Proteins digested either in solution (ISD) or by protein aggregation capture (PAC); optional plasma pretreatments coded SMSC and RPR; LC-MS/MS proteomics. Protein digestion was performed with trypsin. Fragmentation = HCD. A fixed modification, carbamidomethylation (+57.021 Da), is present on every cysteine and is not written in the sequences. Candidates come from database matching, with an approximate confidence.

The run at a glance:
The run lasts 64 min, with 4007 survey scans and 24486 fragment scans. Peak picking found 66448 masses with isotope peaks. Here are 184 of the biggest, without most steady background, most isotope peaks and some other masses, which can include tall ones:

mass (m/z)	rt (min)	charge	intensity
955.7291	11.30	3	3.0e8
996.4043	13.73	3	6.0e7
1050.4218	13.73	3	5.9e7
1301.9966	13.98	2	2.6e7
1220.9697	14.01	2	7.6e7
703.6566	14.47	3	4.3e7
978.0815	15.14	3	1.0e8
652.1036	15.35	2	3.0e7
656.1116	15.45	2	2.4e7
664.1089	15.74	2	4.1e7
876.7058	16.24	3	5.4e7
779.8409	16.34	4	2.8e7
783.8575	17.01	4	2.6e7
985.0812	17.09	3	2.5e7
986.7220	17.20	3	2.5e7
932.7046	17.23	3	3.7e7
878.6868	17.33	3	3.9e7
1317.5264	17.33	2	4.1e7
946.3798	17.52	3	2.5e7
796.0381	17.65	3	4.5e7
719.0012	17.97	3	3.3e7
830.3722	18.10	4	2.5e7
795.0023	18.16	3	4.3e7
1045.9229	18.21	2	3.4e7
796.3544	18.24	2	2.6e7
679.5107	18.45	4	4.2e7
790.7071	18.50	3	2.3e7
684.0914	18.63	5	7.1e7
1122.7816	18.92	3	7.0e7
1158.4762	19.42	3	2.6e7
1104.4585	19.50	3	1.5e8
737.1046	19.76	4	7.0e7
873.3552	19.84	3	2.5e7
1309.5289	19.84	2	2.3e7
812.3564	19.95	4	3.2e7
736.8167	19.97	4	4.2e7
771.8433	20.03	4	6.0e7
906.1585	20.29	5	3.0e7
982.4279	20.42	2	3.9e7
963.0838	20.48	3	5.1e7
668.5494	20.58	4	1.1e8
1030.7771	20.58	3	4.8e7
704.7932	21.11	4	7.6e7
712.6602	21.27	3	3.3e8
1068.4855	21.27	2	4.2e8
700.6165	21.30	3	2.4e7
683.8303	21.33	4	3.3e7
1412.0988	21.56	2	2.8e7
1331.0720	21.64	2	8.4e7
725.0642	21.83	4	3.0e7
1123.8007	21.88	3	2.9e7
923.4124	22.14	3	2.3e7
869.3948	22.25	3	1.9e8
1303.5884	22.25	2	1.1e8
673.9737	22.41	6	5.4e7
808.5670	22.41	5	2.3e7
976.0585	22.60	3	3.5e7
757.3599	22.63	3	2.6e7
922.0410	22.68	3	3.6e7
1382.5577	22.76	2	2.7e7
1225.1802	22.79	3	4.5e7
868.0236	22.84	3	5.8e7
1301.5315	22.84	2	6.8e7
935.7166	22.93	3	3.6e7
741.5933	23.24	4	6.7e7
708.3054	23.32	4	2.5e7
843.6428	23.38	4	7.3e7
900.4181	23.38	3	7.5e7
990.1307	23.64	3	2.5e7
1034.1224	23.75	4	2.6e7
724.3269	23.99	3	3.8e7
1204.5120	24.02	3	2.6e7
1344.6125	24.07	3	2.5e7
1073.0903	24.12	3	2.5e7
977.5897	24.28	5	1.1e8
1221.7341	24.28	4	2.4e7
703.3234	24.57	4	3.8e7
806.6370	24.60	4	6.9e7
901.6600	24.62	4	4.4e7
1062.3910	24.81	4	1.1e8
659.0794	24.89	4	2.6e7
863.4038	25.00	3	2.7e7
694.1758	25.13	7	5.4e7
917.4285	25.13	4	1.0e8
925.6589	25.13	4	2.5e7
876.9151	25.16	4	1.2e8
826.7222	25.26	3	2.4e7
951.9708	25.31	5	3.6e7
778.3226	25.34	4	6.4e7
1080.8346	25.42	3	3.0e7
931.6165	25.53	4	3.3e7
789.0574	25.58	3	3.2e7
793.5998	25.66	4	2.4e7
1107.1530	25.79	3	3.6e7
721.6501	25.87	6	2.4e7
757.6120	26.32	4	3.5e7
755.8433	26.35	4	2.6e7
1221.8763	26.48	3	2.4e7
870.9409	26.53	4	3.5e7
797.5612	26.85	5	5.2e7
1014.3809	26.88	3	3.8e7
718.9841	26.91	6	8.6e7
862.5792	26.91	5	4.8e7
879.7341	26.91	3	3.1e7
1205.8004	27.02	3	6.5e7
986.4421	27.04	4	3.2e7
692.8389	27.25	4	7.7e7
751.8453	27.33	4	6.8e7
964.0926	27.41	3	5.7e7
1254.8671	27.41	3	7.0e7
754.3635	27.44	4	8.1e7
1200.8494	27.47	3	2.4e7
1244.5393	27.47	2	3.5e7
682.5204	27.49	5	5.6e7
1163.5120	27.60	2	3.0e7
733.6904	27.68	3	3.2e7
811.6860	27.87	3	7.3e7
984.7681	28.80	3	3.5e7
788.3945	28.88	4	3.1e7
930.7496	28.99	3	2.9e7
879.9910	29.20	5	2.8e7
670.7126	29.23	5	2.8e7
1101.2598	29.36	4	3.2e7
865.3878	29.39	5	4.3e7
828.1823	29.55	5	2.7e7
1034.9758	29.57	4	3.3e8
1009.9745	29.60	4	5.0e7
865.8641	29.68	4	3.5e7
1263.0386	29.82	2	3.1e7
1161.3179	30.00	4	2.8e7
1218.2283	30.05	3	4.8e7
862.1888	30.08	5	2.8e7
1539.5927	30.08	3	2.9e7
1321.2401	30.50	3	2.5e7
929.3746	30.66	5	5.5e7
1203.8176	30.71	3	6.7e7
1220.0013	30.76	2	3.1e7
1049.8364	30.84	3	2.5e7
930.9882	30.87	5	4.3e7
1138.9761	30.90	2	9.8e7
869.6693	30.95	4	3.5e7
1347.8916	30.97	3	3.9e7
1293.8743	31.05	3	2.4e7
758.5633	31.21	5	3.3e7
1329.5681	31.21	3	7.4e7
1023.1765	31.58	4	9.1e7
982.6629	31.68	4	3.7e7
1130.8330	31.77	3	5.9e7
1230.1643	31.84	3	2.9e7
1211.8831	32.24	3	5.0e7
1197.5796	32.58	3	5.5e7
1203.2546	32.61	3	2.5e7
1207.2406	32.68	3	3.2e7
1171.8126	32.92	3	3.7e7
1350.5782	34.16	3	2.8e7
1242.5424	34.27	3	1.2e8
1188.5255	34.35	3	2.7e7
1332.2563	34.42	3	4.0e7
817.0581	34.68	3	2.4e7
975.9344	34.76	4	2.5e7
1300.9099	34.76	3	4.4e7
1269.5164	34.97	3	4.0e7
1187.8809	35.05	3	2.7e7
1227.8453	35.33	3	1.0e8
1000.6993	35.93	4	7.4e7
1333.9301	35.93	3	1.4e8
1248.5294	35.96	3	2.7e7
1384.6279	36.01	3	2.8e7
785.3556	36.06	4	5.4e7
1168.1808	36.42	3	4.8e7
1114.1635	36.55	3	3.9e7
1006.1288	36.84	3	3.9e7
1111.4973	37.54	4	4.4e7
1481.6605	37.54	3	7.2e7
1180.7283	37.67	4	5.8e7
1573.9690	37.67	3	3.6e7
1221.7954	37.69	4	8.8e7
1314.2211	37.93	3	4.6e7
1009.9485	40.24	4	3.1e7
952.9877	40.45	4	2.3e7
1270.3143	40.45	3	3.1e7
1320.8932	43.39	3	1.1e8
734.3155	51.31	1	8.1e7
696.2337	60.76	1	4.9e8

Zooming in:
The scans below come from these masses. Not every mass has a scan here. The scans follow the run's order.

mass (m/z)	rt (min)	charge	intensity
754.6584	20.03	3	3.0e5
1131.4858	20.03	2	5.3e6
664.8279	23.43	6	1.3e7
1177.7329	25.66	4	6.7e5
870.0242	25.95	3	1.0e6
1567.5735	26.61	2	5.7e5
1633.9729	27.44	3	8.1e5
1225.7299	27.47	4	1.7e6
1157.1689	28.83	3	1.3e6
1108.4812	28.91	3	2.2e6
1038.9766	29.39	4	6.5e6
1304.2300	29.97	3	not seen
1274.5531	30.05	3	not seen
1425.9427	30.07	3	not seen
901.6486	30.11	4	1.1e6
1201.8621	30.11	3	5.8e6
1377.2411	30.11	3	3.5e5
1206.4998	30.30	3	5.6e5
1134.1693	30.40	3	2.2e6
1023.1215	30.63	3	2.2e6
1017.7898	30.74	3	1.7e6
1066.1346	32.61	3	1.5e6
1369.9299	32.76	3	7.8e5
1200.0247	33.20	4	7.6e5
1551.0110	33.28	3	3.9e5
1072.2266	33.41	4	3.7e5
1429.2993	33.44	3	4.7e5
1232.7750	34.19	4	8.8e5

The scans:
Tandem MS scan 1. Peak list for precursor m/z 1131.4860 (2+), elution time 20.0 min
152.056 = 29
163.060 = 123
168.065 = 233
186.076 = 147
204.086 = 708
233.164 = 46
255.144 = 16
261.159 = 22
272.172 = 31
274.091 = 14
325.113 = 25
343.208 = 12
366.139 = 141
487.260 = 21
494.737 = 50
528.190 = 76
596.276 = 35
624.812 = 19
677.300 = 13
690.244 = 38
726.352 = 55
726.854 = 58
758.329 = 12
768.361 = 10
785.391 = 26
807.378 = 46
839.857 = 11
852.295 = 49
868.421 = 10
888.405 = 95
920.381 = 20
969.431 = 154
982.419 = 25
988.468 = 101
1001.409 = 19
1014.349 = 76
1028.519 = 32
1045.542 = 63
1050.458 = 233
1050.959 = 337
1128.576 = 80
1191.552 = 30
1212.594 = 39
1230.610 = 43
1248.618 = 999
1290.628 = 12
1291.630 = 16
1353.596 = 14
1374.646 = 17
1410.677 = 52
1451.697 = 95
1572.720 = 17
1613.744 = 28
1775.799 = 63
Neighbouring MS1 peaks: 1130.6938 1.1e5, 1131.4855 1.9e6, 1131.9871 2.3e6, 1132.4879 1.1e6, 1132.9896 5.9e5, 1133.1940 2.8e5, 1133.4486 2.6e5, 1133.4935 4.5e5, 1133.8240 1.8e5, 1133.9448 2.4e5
Candidate peptides: {"FLPSN[Glycan:HexNAc2Hex5]GSAPR": "highly likely, 90%"}
Fragment matches: HexNAc-2H2O oxonium (168.065); HexNAc-H2O oxonium (186.076); HexNAc oxonium (204.086); a2 (233.164); y2-NH3 (255.144); b2 (261.159); y2 (272.172); y3 (343.208); HexHexNAc oxonium (366.139); y5 (487.260); Hex2HexNAc oxonium (528.190); Y1^2 (624.812); Y2^2 (726.352); Y2^2 13C (726.854); y8-NH3 (768.361); y8 (785.391); Y3^2 (807.378); Y4^2 (888.405); Y5^2 (969.431); Y0 (1045.542); Y1 (1248.618); Y2 (1451.697); Y3 (1613.744); Y4 (1775.799)

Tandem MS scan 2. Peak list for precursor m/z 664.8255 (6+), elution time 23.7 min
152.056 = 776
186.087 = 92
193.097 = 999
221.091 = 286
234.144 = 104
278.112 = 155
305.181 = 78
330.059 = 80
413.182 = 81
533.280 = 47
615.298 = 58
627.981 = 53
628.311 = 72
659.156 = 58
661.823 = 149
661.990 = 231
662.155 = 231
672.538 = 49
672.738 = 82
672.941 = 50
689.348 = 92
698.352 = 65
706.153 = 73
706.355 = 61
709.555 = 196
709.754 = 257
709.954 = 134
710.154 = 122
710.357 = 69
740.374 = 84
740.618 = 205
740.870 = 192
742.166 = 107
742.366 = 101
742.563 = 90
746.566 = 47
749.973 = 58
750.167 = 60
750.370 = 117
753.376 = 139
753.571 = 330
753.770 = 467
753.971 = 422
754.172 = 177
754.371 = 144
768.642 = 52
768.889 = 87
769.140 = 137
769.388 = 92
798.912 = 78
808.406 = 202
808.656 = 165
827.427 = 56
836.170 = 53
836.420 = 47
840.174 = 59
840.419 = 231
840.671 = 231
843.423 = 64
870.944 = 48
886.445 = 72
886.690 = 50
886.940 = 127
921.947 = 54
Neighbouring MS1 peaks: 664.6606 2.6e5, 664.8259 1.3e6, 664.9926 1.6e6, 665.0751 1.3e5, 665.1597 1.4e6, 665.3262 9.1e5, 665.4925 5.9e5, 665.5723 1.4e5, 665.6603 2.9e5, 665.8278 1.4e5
Candidate peptides: {"GYGYGQGAGTLSTDKGESLGIKHEEAPGHRPTTNPN[Deamidated]ASK": "less likely, 30%", "GYGYGQGAGTLSTDKGESLGIKHEEAPGHRPTTN[Deamidated]PNASK": "less likely, 10%"}
Fragment matches (top candidate): internal-GAG (186.087); a2 (193.097); b2 (221.091); y2 (234.144); b3 (278.112); y3 (305.181); y17^3 (615.298); precursor-H2O^6 (661.823); precursor-NH3^6 (661.990); precursor-NH3^6 13C (662.155); y13^2 (689.348); y24^3 (843.423)

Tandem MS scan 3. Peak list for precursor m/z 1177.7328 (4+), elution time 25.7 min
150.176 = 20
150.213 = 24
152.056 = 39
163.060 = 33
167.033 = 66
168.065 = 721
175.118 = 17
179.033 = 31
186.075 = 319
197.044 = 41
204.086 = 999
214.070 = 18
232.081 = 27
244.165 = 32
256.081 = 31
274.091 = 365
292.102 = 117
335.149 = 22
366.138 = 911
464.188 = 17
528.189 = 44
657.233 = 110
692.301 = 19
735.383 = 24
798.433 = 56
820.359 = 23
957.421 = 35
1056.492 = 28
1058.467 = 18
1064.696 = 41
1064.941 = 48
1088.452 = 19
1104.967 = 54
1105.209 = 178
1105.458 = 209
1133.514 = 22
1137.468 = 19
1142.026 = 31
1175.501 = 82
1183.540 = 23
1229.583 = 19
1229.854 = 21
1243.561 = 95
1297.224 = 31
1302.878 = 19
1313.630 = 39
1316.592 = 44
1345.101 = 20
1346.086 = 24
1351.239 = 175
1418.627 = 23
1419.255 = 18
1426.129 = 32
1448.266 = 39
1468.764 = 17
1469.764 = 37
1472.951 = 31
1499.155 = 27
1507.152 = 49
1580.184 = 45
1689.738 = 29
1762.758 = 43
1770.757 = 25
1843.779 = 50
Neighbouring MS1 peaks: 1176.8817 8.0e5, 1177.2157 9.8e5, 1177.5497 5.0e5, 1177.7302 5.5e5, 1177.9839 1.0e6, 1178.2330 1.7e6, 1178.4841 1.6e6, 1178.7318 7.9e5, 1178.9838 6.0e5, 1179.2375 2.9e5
Candidate peptides: {"WPAEKEN[Glycan:HexNAc5Hex6Fuc1NeuAc1]DTGVVHQVEECR": "highly likely, 90%"}
Fragment matches: HexNAc-2H2O oxonium (168.065); y1 (175.118); HexNAc-H2O oxonium (186.075); HexNAc oxonium (204.086); NeuAc-H2O oxonium (274.091); NeuAc oxonium (292.102); y2 (335.149); HexHexNAc oxonium (366.138); y3 (464.188); Hex2HexNAc oxonium (528.189); HexHexNAcNeuAc oxonium (657.233); y5 (692.301); y6 (820.359); y7 (957.421); y8 (1056.492); Y0^2 (1142.026); Y1^2 (1243.561); y11 (1313.630); Y1+Fuc^2 (1316.592); Y2^2 (1345.101); Y3^2 (1426.129); Y4^2 (1507.152)

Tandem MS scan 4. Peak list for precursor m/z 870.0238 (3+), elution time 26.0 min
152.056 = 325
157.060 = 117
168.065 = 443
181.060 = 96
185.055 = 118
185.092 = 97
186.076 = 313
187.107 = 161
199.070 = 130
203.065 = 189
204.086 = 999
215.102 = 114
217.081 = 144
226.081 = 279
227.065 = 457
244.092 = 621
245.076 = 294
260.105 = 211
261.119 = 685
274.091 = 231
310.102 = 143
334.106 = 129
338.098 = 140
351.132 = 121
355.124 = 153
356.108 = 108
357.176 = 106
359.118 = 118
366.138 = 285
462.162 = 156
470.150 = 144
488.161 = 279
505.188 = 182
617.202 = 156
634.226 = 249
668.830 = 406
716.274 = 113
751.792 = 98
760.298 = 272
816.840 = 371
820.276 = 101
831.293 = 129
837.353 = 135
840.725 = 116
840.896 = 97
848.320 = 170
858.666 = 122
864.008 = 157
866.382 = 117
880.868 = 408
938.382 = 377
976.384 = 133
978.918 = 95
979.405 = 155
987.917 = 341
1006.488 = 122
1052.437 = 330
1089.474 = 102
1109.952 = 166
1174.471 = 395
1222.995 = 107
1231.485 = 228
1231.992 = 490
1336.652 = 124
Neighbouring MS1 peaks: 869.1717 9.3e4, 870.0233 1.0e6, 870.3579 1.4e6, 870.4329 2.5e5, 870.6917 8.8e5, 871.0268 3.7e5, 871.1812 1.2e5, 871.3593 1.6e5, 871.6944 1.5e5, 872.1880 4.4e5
Candidate peptides: {"SDMQGDGEEQNKEALQDVEDENQ": "almost certain, 99%"}
Fragment matches: b2-H2O (185.055); internal-DV-CO (187.107); b2 (203.065); internal-DV (215.102); internal-ED-CO (217.081); internal-ED-H2O (227.065); y2-NH3 (244.092); internal-ED (245.076); internal-MQ (260.105); y2 (261.119); b3 (334.106); internal-LQD (357.176); internal-DEN (359.118); b4 (462.162); y4-NH3 (488.161); y4 (505.188); y5-NH3 (617.202); y6-NH3 (716.274); b14-NH3^2 (751.792); b14^2 (760.298); b15^2 (816.840); b8 (820.276); y7-NH3 (831.293); y7 (848.320); b16^2 (880.868); b17^2 (938.382); y8 (976.384); b18-H2O^2 (978.918); b18-NH3^2 (979.405); b18^2 (987.917); b19^2 (1052.437); y9 (1089.474); b20^2 (1109.952); b21^2 (1174.471); b22^2 (1231.485); b22^2 13C (1231.992)

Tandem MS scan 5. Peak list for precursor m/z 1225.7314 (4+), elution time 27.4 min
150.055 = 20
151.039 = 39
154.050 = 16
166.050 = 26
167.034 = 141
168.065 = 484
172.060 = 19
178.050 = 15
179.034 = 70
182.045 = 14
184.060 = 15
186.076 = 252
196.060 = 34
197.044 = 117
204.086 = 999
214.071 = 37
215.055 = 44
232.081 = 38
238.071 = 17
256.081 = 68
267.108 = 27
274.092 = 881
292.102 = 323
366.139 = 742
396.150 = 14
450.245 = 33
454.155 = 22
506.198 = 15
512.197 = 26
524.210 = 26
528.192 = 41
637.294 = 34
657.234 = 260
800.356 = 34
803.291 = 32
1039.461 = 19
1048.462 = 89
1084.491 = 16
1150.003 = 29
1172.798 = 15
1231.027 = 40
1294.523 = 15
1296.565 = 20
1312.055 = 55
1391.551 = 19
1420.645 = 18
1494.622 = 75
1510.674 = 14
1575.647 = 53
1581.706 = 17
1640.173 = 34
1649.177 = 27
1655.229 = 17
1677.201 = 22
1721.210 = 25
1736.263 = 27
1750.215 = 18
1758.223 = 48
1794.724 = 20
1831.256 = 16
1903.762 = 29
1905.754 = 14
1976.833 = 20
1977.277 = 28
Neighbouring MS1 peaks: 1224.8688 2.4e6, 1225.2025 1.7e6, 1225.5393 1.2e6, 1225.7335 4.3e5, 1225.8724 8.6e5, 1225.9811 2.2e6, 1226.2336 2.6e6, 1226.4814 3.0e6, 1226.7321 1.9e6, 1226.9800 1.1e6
Candidate peptides: {"EHEGAIYPDN[Glycan:HexNAc5Hex6Fuc1NeuAc3]TTDFQR": "highly likely, 90%"}
Fragment matches: HexNAc-2H2O oxonium (168.065); HexNAc-H2O oxonium (186.076); HexNAc oxonium (204.086); b2 (267.108); NeuAc-H2O oxonium (274.092); NeuAc oxonium (292.102); HexHexNAc oxonium (366.139); b3 (396.150); y3 (450.245); b5-H2O (506.198); HexHexNAcFuc oxonium (512.197); b5 (524.210); Hex2HexNAc oxonium (528.192); b6 (637.294); HexHexNAcNeuAc oxonium (657.234); b7 (800.356); Y1^2 (1048.462); Y2^2 (1150.003); Y3^2 (1231.027); Y4^2 (1312.055)

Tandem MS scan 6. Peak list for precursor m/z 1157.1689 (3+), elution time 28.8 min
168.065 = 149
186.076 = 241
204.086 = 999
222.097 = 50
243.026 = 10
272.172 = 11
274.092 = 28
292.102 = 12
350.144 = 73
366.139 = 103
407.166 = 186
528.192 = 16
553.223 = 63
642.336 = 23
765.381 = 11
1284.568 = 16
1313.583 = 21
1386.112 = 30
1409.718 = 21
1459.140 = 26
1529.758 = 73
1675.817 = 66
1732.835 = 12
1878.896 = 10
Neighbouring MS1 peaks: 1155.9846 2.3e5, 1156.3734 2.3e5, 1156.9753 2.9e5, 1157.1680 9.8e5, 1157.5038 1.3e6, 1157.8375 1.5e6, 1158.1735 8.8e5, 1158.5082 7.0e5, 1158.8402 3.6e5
Candidate peptides: {"LEN[Glycan:HexNAc6Hex3Fuc1NeuAc1]ITNPWSPR picked at isotope +1": "highly likely, 90%"}
Fragment matches: HexNAc-2H2O oxonium (168.065); HexNAc-H2O oxonium (186.076); HexNAc oxonium (204.086); y2 (272.172); NeuAc-H2O oxonium (274.092); NeuAc oxonium (292.102); HexHexNAc oxonium (366.139); Hex2HexNAc oxonium (528.192); y5 (642.336); b7-NH3 (765.381); Y1 (1529.758); Y1+Fuc (1675.817); Y2 (1732.835); Y2+Fuc (1878.896)

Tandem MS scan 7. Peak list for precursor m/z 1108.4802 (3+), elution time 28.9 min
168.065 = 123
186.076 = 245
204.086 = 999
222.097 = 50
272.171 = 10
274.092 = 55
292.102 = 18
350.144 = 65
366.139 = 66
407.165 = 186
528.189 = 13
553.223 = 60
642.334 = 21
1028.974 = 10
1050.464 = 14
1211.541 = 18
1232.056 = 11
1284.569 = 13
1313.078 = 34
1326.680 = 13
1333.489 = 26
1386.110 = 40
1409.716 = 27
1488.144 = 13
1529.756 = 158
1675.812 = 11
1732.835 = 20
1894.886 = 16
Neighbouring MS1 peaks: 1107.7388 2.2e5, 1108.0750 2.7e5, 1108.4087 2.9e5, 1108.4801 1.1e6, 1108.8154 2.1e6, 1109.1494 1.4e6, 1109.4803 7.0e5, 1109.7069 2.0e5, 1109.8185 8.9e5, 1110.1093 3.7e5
Candidate peptides: {"LENITNPWSPR carrying about 1997 Da of N-glycan of unsettled composition": "highly likely, 90%"}
Fragment matches: HexNAc-2H2O oxonium (168.065); HexNAc-H2O oxonium (186.076); HexNAc oxonium (204.086); y2 (272.171); HexHexNAc oxonium (366.139); Hex2HexNAc oxonium (528.189); y5 (642.334); Y4^2 (1028.974); Y0 (1326.680); Y1 (1529.756); Y1+Fuc (1675.812); Y2 (1732.835); Y3 (1894.886)

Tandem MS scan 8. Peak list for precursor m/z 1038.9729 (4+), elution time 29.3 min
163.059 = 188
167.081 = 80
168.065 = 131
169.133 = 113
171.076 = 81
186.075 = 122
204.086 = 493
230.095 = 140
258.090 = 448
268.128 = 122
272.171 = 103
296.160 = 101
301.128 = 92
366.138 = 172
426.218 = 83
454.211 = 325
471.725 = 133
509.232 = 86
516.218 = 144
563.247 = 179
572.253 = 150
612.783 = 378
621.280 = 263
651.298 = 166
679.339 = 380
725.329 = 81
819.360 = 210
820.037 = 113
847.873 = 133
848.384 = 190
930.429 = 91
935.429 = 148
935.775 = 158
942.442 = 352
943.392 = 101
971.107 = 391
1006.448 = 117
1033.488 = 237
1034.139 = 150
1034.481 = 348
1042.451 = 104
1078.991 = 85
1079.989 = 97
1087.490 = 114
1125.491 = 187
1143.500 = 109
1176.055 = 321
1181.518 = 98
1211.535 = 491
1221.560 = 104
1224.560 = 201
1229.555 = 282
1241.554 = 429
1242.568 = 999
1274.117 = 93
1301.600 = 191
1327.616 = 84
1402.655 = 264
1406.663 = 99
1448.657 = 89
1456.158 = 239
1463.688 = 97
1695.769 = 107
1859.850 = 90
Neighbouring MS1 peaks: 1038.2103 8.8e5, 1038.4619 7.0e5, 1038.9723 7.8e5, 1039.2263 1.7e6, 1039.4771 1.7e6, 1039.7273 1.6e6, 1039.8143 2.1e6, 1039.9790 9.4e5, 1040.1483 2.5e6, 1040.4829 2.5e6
Candidate peptides: none found

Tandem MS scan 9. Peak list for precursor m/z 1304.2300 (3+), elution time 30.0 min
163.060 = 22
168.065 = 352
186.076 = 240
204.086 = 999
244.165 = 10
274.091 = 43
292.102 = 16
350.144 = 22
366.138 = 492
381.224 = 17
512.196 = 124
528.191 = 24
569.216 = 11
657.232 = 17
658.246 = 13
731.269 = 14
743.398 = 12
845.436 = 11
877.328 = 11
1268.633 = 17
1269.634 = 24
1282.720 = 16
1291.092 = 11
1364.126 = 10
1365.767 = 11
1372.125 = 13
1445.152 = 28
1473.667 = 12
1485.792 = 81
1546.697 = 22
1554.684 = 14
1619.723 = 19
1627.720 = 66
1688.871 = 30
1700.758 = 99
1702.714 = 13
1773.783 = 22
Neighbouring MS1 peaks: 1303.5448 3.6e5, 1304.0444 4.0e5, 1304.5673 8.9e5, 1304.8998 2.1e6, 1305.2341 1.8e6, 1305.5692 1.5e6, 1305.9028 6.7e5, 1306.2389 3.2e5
Candidate peptides: {"AEFN[Glycan:HexNAc6Hex6Fuc1NeuAc1]ITLIHPK": "highly likely, 90%"}
Fragment matches: HexNAc-2H2O oxonium (168.065); HexNAc-H2O oxonium (186.076); HexNAc oxonium (204.086); y2 (244.165); NeuAc-H2O oxonium (274.091); NeuAc oxonium (292.102); HexHexNAc oxonium (366.138); y3 (381.224); HexHexNAcFuc oxonium (512.196); Hex2HexNAc oxonium (528.191); HexHexNAcNeuAc oxonium (657.232); Y1^2 (743.398); Y0 (1282.720); Y1 (1485.792); Y2 (1688.871)

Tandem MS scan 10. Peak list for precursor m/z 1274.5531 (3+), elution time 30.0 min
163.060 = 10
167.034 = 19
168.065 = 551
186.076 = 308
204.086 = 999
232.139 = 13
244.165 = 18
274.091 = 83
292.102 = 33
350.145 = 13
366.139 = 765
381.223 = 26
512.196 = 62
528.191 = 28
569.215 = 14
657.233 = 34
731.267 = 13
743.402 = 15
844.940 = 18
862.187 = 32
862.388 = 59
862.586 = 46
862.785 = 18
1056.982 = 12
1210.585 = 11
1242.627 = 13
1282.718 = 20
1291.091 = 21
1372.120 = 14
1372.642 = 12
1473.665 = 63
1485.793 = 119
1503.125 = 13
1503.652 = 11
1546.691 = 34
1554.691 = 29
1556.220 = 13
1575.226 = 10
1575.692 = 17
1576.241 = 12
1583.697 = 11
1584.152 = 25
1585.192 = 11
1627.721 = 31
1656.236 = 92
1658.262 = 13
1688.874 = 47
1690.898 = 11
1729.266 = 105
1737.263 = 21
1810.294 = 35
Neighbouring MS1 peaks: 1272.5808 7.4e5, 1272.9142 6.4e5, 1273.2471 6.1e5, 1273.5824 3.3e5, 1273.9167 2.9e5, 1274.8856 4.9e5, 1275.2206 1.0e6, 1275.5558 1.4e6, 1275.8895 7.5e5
Candidate peptides: {"AEFNITLIHPK, glycosylated (about 2538 Da of glycan, composition uncertain), taking the precursor as the M+1 isotope peak": "highly likely, 90%"}
Fragment matches: HexNAc-2H2O oxonium (168.065); HexNAc-H2O oxonium (186.076); HexNAc oxonium (204.086); y2 (244.165); NeuAc-H2O oxonium (274.091); NeuAc oxonium (292.102); HexHexNAc oxonium (366.139); y3 (381.223); HexHexNAcFuc oxonium (512.196); Hex2HexNAc oxonium (528.191); HexHexNAcNeuAc oxonium (657.233); Y1^2 (743.402); Y2^2 (844.940); Y0 (1282.718); Y1 (1485.793); Y2 (1688.874)

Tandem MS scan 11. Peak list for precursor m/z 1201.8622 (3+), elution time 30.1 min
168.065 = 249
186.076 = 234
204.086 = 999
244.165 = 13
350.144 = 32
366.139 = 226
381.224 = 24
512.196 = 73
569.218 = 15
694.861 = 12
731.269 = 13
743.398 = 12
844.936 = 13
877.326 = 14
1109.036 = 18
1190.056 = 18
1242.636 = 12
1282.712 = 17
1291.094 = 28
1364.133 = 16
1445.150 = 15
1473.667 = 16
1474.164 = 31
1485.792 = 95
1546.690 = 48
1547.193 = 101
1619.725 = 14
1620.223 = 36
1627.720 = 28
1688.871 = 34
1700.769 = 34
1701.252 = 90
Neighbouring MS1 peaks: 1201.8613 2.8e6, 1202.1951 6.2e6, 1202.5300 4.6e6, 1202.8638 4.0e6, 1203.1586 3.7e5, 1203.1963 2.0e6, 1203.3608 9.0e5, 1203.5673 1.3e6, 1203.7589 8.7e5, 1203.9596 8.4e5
Candidate peptides: {"AEFNITLIHPK plus an N-glycan near 2321 Da; its composition is open": "highly likely, 90%"}
Fragment matches: HexNAc-2H2O oxonium (168.065); HexNAc-H2O oxonium (186.076); HexNAc oxonium (204.086); y2 (244.165); HexHexNAc oxonium (366.139); y3 (381.224); HexHexNAcFuc oxonium (512.196); Y1^2 (743.398); Y2^2 (844.936); Y0 (1282.712); Y1 (1485.792); Y2 (1688.871)

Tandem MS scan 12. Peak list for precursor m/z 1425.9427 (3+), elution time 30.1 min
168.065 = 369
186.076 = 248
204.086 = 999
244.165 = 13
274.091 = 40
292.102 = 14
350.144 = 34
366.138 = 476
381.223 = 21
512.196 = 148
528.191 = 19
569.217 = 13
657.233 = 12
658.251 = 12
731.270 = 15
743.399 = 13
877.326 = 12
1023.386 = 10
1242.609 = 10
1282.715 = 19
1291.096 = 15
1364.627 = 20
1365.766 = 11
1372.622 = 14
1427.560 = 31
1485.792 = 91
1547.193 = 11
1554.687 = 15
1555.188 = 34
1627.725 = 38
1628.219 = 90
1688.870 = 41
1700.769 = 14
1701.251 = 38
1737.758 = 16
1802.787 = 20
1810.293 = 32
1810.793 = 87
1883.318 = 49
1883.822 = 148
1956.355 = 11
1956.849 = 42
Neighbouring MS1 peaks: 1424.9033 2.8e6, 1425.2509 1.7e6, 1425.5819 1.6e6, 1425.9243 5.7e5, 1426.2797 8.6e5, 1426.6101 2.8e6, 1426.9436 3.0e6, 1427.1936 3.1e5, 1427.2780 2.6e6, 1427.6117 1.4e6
Candidate peptides: {"AEFN[Glycan:HexNAc7Hex7Fuc1NeuAc1]ITLIHPK": "highly likely, 90%"}
Fragment matches: HexNAc-2H2O oxonium (168.065); HexNAc-H2O oxonium (186.076); HexNAc oxonium (204.086); y2 (244.165); NeuAc-H2O oxonium (274.091); NeuAc oxonium (292.102); HexHexNAc oxonium (366.138); y3 (381.223); HexHexNAcFuc oxonium (512.196); Hex2HexNAc oxonium (528.191); HexHexNAcNeuAc oxonium (657.233); Y1^2 (743.399); Y0 (1282.715); Y1 (1485.792); Y2 (1688.870)

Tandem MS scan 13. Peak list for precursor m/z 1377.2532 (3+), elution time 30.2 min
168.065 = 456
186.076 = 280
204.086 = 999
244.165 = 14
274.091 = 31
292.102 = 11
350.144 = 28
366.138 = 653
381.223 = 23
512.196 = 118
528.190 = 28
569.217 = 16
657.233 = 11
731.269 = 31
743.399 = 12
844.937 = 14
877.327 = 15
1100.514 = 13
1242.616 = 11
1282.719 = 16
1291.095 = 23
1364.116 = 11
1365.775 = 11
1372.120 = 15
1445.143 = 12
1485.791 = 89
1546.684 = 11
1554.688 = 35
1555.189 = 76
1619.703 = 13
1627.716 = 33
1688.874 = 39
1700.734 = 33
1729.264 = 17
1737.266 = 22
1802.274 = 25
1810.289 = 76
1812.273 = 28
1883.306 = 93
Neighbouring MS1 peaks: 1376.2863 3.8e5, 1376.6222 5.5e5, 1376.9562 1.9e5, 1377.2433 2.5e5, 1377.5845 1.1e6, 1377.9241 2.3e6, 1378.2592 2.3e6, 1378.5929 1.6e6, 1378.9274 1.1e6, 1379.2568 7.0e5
Candidate peptides: {"AEFN[Glycan:HexNAc5Hex5Fuc1NeuAc3]ITLIHPK picked at isotope +2": "highly likely, 90%"}
Fragment matches: HexNAc-2H2O oxonium (168.065); HexNAc-H2O oxonium (186.076); HexNAc oxonium (204.086); y2 (244.165); NeuAc-H2O oxonium (274.091); NeuAc oxonium (292.102); HexHexNAc oxonium (366.138); y3 (381.223); HexHexNAcFuc oxonium (512.196); Hex2HexNAc oxonium (528.190); HexHexNAcNeuAc oxonium (657.233); Y1^2 (743.399); Y2^2 (844.937); Y0 (1282.719); Y1 (1485.791); Y2 (1688.874)

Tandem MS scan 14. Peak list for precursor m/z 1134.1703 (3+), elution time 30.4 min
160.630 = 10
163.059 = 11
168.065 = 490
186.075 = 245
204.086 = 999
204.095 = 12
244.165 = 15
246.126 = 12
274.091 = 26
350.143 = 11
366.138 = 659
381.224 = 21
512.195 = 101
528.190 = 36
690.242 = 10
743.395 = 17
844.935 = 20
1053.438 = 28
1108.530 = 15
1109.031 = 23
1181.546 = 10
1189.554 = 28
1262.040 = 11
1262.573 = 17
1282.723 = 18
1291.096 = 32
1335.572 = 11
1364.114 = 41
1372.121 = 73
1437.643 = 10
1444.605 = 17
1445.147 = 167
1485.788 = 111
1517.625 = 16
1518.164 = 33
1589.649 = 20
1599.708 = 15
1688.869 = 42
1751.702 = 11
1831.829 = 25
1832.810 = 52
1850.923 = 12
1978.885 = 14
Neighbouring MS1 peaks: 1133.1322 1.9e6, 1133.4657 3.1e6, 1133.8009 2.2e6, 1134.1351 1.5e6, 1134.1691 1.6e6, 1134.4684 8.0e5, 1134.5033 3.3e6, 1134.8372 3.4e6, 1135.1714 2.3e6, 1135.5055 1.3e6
Candidate peptides: {"AEFNITLIHPK with an N-glycan of about 2118 Da, composition not settled": "highly likely, 90%"}
Fragment matches: HexNAc-2H2O oxonium (168.065); HexNAc-H2O oxonium (186.075); HexNAc oxonium (204.086); y2 (244.165); HexHexNAc oxonium (366.138); y3 (381.224); HexHexNAcFuc oxonium (512.195); Hex2HexNAc oxonium (528.190); Y1^2 (743.395); Y2^2 (844.935); Y0 (1282.723); Y1 (1485.788); Y2 (1688.869); Y3 (1850.923)

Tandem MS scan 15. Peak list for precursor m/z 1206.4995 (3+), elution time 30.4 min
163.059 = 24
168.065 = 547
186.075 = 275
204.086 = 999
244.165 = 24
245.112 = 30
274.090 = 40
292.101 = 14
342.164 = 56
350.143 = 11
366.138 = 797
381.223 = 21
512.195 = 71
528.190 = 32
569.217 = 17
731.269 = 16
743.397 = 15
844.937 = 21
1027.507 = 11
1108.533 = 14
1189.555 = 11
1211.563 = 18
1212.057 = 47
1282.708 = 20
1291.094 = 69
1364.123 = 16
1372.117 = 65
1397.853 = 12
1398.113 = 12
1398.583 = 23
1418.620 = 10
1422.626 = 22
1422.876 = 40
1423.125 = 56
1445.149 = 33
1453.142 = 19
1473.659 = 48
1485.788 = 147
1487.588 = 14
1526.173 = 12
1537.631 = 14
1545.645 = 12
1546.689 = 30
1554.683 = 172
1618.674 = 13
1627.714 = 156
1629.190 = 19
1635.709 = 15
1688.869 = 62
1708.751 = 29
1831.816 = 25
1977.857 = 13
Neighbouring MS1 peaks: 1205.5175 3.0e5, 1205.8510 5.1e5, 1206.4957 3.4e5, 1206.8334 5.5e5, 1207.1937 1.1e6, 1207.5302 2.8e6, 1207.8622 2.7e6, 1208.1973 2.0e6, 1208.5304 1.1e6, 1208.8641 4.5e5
Candidate peptides: {"AEFNITLIHPK plus an N-glycan near 2335 Da; its composition is open": "highly likely, 90%"}
Fragment matches: HexNAc-2H2O oxonium (168.065); HexNAc-H2O oxonium (186.075); HexNAc oxonium (204.086); y2 (244.165); HexHexNAc oxonium (366.138); y3 (381.223); HexHexNAcFuc oxonium (512.195); Hex2HexNAc oxonium (528.190); Y1^2 (743.397); Y2^2 (844.937); Y0 (1282.708); Y1 (1485.788); Y2 (1688.869)

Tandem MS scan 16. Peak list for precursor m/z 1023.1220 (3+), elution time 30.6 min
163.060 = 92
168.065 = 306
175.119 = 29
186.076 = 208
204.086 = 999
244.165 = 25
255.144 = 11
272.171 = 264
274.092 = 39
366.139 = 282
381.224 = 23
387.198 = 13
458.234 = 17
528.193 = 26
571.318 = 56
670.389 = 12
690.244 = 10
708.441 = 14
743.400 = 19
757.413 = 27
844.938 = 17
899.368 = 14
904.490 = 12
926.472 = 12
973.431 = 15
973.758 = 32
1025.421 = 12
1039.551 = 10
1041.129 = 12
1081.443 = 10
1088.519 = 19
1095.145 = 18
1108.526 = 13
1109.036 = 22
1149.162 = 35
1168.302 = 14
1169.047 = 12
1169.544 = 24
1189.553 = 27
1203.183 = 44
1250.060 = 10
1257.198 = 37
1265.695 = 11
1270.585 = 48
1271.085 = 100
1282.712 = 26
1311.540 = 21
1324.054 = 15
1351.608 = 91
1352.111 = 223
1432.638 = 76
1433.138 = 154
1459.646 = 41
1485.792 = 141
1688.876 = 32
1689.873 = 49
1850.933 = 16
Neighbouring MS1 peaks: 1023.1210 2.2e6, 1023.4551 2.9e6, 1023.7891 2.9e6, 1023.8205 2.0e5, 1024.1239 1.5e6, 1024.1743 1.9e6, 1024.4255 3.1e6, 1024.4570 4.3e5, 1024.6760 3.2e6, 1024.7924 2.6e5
Candidate peptides: {"AEFN[Glycan:HexNAc4Hex6]ITLIHPK": "highly likely, 90%"}
Fragment matches: HexNAc-2H2O oxonium (168.065); HexNAc-H2O oxonium (186.076); HexNAc oxonium (204.086); y2 (244.165); HexHexNAc oxonium (366.139); y3 (381.224); Hex2HexNAc oxonium (528.193); y6 (708.441); Y1^2 (743.400); Y2^2 (844.938); b9 (1039.551); Y0 (1282.712); Y1 (1485.792); Y2 (1688.876); Y2 13C (1689.873); Y3 (1850.933)

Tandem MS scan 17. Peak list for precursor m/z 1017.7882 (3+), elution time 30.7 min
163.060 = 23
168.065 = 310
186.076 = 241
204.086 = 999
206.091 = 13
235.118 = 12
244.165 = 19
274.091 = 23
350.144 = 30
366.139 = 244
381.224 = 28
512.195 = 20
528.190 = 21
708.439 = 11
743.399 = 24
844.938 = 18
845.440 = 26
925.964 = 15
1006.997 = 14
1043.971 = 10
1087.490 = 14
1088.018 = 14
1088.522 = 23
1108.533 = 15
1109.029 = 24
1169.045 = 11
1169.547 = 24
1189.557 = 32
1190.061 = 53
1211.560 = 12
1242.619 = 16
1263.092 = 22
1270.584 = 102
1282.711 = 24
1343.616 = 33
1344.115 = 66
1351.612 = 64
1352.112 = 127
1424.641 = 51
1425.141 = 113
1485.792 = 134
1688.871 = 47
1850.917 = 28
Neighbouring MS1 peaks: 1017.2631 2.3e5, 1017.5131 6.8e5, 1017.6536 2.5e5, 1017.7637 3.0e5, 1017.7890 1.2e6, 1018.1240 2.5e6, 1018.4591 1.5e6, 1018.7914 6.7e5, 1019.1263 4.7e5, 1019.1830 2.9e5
Candidate peptides: {"AEFN[Glycan:HexNAc4Hex5Fuc1]ITLIHPK": "highly likely, 90%"}
Fragment matches: HexNAc-2H2O oxonium (168.065); HexNAc-H2O oxonium (186.076); HexNAc oxonium (204.086); internal-HP (235.118); y2 (244.165); HexHexNAc oxonium (366.139); y3 (381.224); HexHexNAcFuc oxonium (512.195); Hex2HexNAc oxonium (528.190); y6 (708.439); Y1^2 (743.399); Y2^2 (844.938); Y2^2 13C (845.440); Y3^2 (925.964); Y4^2 (1006.997); Y5^2 (1088.018); Y5^2 13C (1088.522); Y0 (1282.711); Y1 (1485.792); Y2 (1688.871); Y3 (1850.917)

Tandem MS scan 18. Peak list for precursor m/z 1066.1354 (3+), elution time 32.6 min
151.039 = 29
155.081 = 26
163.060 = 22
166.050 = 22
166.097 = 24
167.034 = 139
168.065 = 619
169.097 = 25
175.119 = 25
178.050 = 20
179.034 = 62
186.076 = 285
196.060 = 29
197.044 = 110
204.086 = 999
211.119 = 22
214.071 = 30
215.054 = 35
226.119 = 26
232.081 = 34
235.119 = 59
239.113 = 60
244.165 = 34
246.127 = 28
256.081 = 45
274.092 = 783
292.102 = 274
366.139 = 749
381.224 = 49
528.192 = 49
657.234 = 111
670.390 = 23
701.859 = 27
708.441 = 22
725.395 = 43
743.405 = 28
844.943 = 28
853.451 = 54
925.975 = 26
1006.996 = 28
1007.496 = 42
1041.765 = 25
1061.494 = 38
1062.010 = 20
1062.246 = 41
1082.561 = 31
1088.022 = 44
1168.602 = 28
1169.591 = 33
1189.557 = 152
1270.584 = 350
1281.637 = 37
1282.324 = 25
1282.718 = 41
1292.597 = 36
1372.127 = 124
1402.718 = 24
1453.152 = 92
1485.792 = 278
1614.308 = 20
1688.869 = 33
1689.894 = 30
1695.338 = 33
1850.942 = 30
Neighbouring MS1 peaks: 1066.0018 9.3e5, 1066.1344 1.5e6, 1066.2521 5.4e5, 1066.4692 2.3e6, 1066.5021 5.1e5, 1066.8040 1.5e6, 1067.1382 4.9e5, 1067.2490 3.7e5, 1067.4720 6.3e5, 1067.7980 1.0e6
Candidate peptides: {"AEFN[Glycan:HexNAc4Hex5NeuAc1]ITLIHPK": "highly likely, 90%"}
Fragment matches: HexNAc-2H2O oxonium (168.065); HexNAc-H2O oxonium (186.076); HexNAc oxonium (204.086); internal-HP (235.119); y2 (244.165); NeuAc-H2O oxonium (274.092); NeuAc oxonium (292.102); HexHexNAc oxonium (366.139); y3 (381.224); Hex2HexNAc oxonium (528.192); HexHexNAcNeuAc oxonium (657.234); y6 (708.441); Y1^2 (743.405); Y2^2 (844.943); Y3^2 (925.975); Y4^2 (1006.996); Y4^2 13C (1007.496); Y5^2 (1088.022); Y0 (1282.718); Y1 (1485.792); Y2 (1688.869); Y3 (1850.942)

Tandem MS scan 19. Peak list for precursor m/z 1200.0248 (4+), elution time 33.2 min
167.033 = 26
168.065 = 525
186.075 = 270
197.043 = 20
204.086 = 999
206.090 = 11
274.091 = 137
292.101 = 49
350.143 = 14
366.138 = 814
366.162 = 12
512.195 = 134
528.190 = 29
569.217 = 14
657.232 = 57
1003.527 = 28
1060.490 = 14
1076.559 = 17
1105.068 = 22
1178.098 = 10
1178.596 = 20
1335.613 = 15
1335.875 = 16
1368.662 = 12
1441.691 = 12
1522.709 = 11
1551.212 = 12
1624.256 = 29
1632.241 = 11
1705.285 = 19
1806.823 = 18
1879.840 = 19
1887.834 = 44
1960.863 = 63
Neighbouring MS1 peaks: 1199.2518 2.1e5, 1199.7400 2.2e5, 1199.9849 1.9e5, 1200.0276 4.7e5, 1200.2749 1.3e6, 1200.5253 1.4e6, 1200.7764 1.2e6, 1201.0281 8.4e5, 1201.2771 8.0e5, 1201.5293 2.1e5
Candidate peptides: unassigned

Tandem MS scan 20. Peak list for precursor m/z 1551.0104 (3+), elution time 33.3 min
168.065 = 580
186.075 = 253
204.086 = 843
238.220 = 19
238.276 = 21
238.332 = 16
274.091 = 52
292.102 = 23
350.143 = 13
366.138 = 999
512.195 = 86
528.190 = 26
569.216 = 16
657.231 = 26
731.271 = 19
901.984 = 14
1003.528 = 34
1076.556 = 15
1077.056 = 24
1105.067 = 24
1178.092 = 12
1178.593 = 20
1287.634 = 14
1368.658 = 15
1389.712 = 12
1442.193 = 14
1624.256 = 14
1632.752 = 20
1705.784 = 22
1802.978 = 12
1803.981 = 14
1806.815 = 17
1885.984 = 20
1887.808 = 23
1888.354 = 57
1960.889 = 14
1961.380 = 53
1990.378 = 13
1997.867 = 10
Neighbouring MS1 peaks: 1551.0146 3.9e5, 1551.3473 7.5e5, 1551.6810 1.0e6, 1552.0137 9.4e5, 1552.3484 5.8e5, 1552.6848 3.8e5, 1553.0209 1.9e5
Candidate peptides: unknown

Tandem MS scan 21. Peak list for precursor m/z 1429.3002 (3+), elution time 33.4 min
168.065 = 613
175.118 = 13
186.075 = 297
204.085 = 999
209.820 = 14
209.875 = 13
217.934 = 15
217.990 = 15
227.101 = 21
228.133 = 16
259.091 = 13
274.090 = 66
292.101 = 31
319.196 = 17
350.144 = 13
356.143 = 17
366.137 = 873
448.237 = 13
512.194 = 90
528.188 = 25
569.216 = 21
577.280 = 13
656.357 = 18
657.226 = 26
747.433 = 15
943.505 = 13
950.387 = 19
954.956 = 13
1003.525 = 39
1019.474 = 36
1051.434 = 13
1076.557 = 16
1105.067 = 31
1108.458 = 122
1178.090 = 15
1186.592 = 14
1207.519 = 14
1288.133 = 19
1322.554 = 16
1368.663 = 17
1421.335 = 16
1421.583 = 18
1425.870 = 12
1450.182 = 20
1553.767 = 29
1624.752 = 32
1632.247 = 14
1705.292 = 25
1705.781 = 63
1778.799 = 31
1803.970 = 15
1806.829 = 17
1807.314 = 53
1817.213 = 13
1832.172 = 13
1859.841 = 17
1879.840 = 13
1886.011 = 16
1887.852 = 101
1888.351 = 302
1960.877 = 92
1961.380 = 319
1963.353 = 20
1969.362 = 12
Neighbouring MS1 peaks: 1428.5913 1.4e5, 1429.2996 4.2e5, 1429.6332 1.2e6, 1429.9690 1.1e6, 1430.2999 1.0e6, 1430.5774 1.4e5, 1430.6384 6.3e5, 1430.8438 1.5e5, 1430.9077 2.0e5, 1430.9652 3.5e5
Candidate peptides: none found

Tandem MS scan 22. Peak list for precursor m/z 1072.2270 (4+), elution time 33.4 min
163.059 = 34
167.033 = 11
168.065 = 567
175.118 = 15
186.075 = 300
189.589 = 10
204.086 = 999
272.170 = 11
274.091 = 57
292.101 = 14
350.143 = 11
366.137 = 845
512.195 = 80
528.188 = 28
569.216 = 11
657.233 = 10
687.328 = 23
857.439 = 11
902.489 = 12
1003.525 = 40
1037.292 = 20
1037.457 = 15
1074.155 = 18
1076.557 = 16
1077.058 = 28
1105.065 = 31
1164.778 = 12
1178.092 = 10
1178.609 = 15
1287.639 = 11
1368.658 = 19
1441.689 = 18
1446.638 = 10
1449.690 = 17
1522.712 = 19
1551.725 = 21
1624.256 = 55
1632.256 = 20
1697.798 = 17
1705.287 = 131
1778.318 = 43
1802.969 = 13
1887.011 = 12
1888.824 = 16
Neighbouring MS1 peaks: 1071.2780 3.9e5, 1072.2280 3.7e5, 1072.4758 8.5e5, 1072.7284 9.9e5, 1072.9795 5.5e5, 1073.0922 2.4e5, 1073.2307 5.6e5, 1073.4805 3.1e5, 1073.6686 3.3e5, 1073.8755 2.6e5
Candidate peptides: unidentified

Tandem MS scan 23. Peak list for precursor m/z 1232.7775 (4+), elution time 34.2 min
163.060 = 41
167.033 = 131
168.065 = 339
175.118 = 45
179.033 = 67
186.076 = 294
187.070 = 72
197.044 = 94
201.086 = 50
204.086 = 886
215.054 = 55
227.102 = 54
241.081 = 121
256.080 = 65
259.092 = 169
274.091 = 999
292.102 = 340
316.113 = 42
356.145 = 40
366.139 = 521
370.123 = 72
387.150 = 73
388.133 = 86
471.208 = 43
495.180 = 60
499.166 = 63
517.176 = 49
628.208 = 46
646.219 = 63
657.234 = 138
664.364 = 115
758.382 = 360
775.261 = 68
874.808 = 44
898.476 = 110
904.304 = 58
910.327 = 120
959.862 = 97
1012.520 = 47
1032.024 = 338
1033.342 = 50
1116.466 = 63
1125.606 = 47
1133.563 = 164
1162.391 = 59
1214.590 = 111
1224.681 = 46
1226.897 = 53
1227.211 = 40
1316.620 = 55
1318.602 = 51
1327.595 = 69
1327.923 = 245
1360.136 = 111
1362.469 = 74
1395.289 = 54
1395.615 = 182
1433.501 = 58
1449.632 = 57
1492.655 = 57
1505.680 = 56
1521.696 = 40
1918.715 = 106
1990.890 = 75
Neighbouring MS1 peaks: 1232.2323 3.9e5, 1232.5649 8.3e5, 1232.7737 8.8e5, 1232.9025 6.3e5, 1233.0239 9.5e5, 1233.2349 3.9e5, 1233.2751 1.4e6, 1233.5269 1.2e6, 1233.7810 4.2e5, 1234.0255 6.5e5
Candidate peptides: {"EEEEEEEEEAEAGEEAVPEEEGPTVVLNPHPSLGYK, carrying O-linked sugar of composition HexNAc1Hex1NeuAc2 (+947.323 Da) at an undetermined site": "highly likely, 90%"}
Fragment matches: HexNAc-2H2O oxonium (168.065); HexNAc-H2O oxonium (186.076); internal-GE (187.070); internal-EA (201.086); HexNAc oxonium (204.086); internal-PE (227.102); b2-H2O (241.081); b2 (259.092); NeuAc-H2O oxonium (274.091); NeuAc oxonium (292.102); internal-GEE (316.113); internal-PEE (356.145); HexHexNAc oxonium (366.139); b3-H2O (370.123); internal-EAGE (387.150); b3 (388.133); b4-H2O (499.166); b4 (517.176); b5-H2O (628.208); b5 (646.219); HexHexNAcNeuAc oxonium (657.234); y6 (664.364); b6 (775.261); y8 (898.476); b7 (904.304); y9 (1012.520); y19^2 (1032.024); b8 (1033.342); y10 (1125.606); b9 (1162.391); y11 (1224.681); Y0^3 (1327.595); Y0^3 13C (1327.923); b11 (1362.469); Y1^3 (1395.289); Y1^3 13C (1395.615); b12 (1433.501); b17 (1918.715); Y0^2 (1990.890)

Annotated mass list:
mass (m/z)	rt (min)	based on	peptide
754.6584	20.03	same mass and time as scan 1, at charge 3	FLPSN[Glycan:HexNAc2Hex5]GSAPR
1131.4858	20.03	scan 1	FLPSN[Glycan:HexNAc2Hex5]GSAPR
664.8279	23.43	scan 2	GYGYGQGAGTLSTDKGESLGIKHEEAPGHRPTTNPN[Deamidated]ASK (only a guess)
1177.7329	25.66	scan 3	WPAEKEN[Glycan:HexNAc5Hex6Fuc1NeuAc1]DTGVVHQVEECR
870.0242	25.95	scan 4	SDMQGDGEEQNKEALQDVEDENQ
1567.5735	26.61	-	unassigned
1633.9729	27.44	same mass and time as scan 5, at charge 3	EHEGAIYPDN[Glycan:HexNAc5Hex6Fuc1NeuAc3]TTDFQR
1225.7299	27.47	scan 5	EHEGAIYPDN[Glycan:HexNAc5Hex6Fuc1NeuAc3]TTDFQR
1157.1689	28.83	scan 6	LEN[Glycan:HexNAc6Hex3Fuc1NeuAc1]ITNPWSPR picked at isotope +1
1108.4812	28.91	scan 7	LENITNPWSPR plus an N-glycan near 1997 Da; its composition is open
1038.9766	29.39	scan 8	unassigned
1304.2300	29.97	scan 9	AEFN[Glycan:HexNAc6Hex6Fuc1NeuAc1]ITLIHPK
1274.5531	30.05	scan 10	AEFNITLIHPK with an N-glycan of about 2538 Da, composition not settled, taking the precursor as the M+1 isotope peak
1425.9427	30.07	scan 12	AEFN[Glycan:HexNAc7Hex7Fuc1NeuAc1]ITLIHPK
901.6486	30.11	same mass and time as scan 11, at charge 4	AEFNITLIHPK carrying about 2321 Da of N-glycan of unsettled composition
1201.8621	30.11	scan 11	AEFNITLIHPK plus an N-glycan near 2321 Da; its composition is open
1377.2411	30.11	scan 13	AEFN[Glycan:HexNAc5Hex5Fuc1NeuAc3]ITLIHPK picked at isotope +2
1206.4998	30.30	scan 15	AEFNITLIHPK carrying about 2335 Da of N-glycan of unsettled composition
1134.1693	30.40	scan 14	AEFNITLIHPK plus an N-glycan near 2118 Da; its composition is open
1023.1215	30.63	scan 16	AEFN[Glycan:HexNAc4Hex6]ITLIHPK
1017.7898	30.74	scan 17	AEFN[Glycan:HexNAc4Hex5Fuc1]ITLIHPK
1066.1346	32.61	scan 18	AEFN[Glycan:HexNAc4Hex5NeuAc1]ITLIHPK
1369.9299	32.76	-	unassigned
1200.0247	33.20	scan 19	unassigned
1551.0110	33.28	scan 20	unassigned
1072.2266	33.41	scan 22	unassigned
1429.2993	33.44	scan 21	unassigned
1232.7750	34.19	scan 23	EEEEEEEEEAEAGEEAVPEEEGPTVVLNPHPSLGYK with O-linked sugar of composition HexNAc1Hex1NeuAc2 (+947.323 Da) (unlocalised)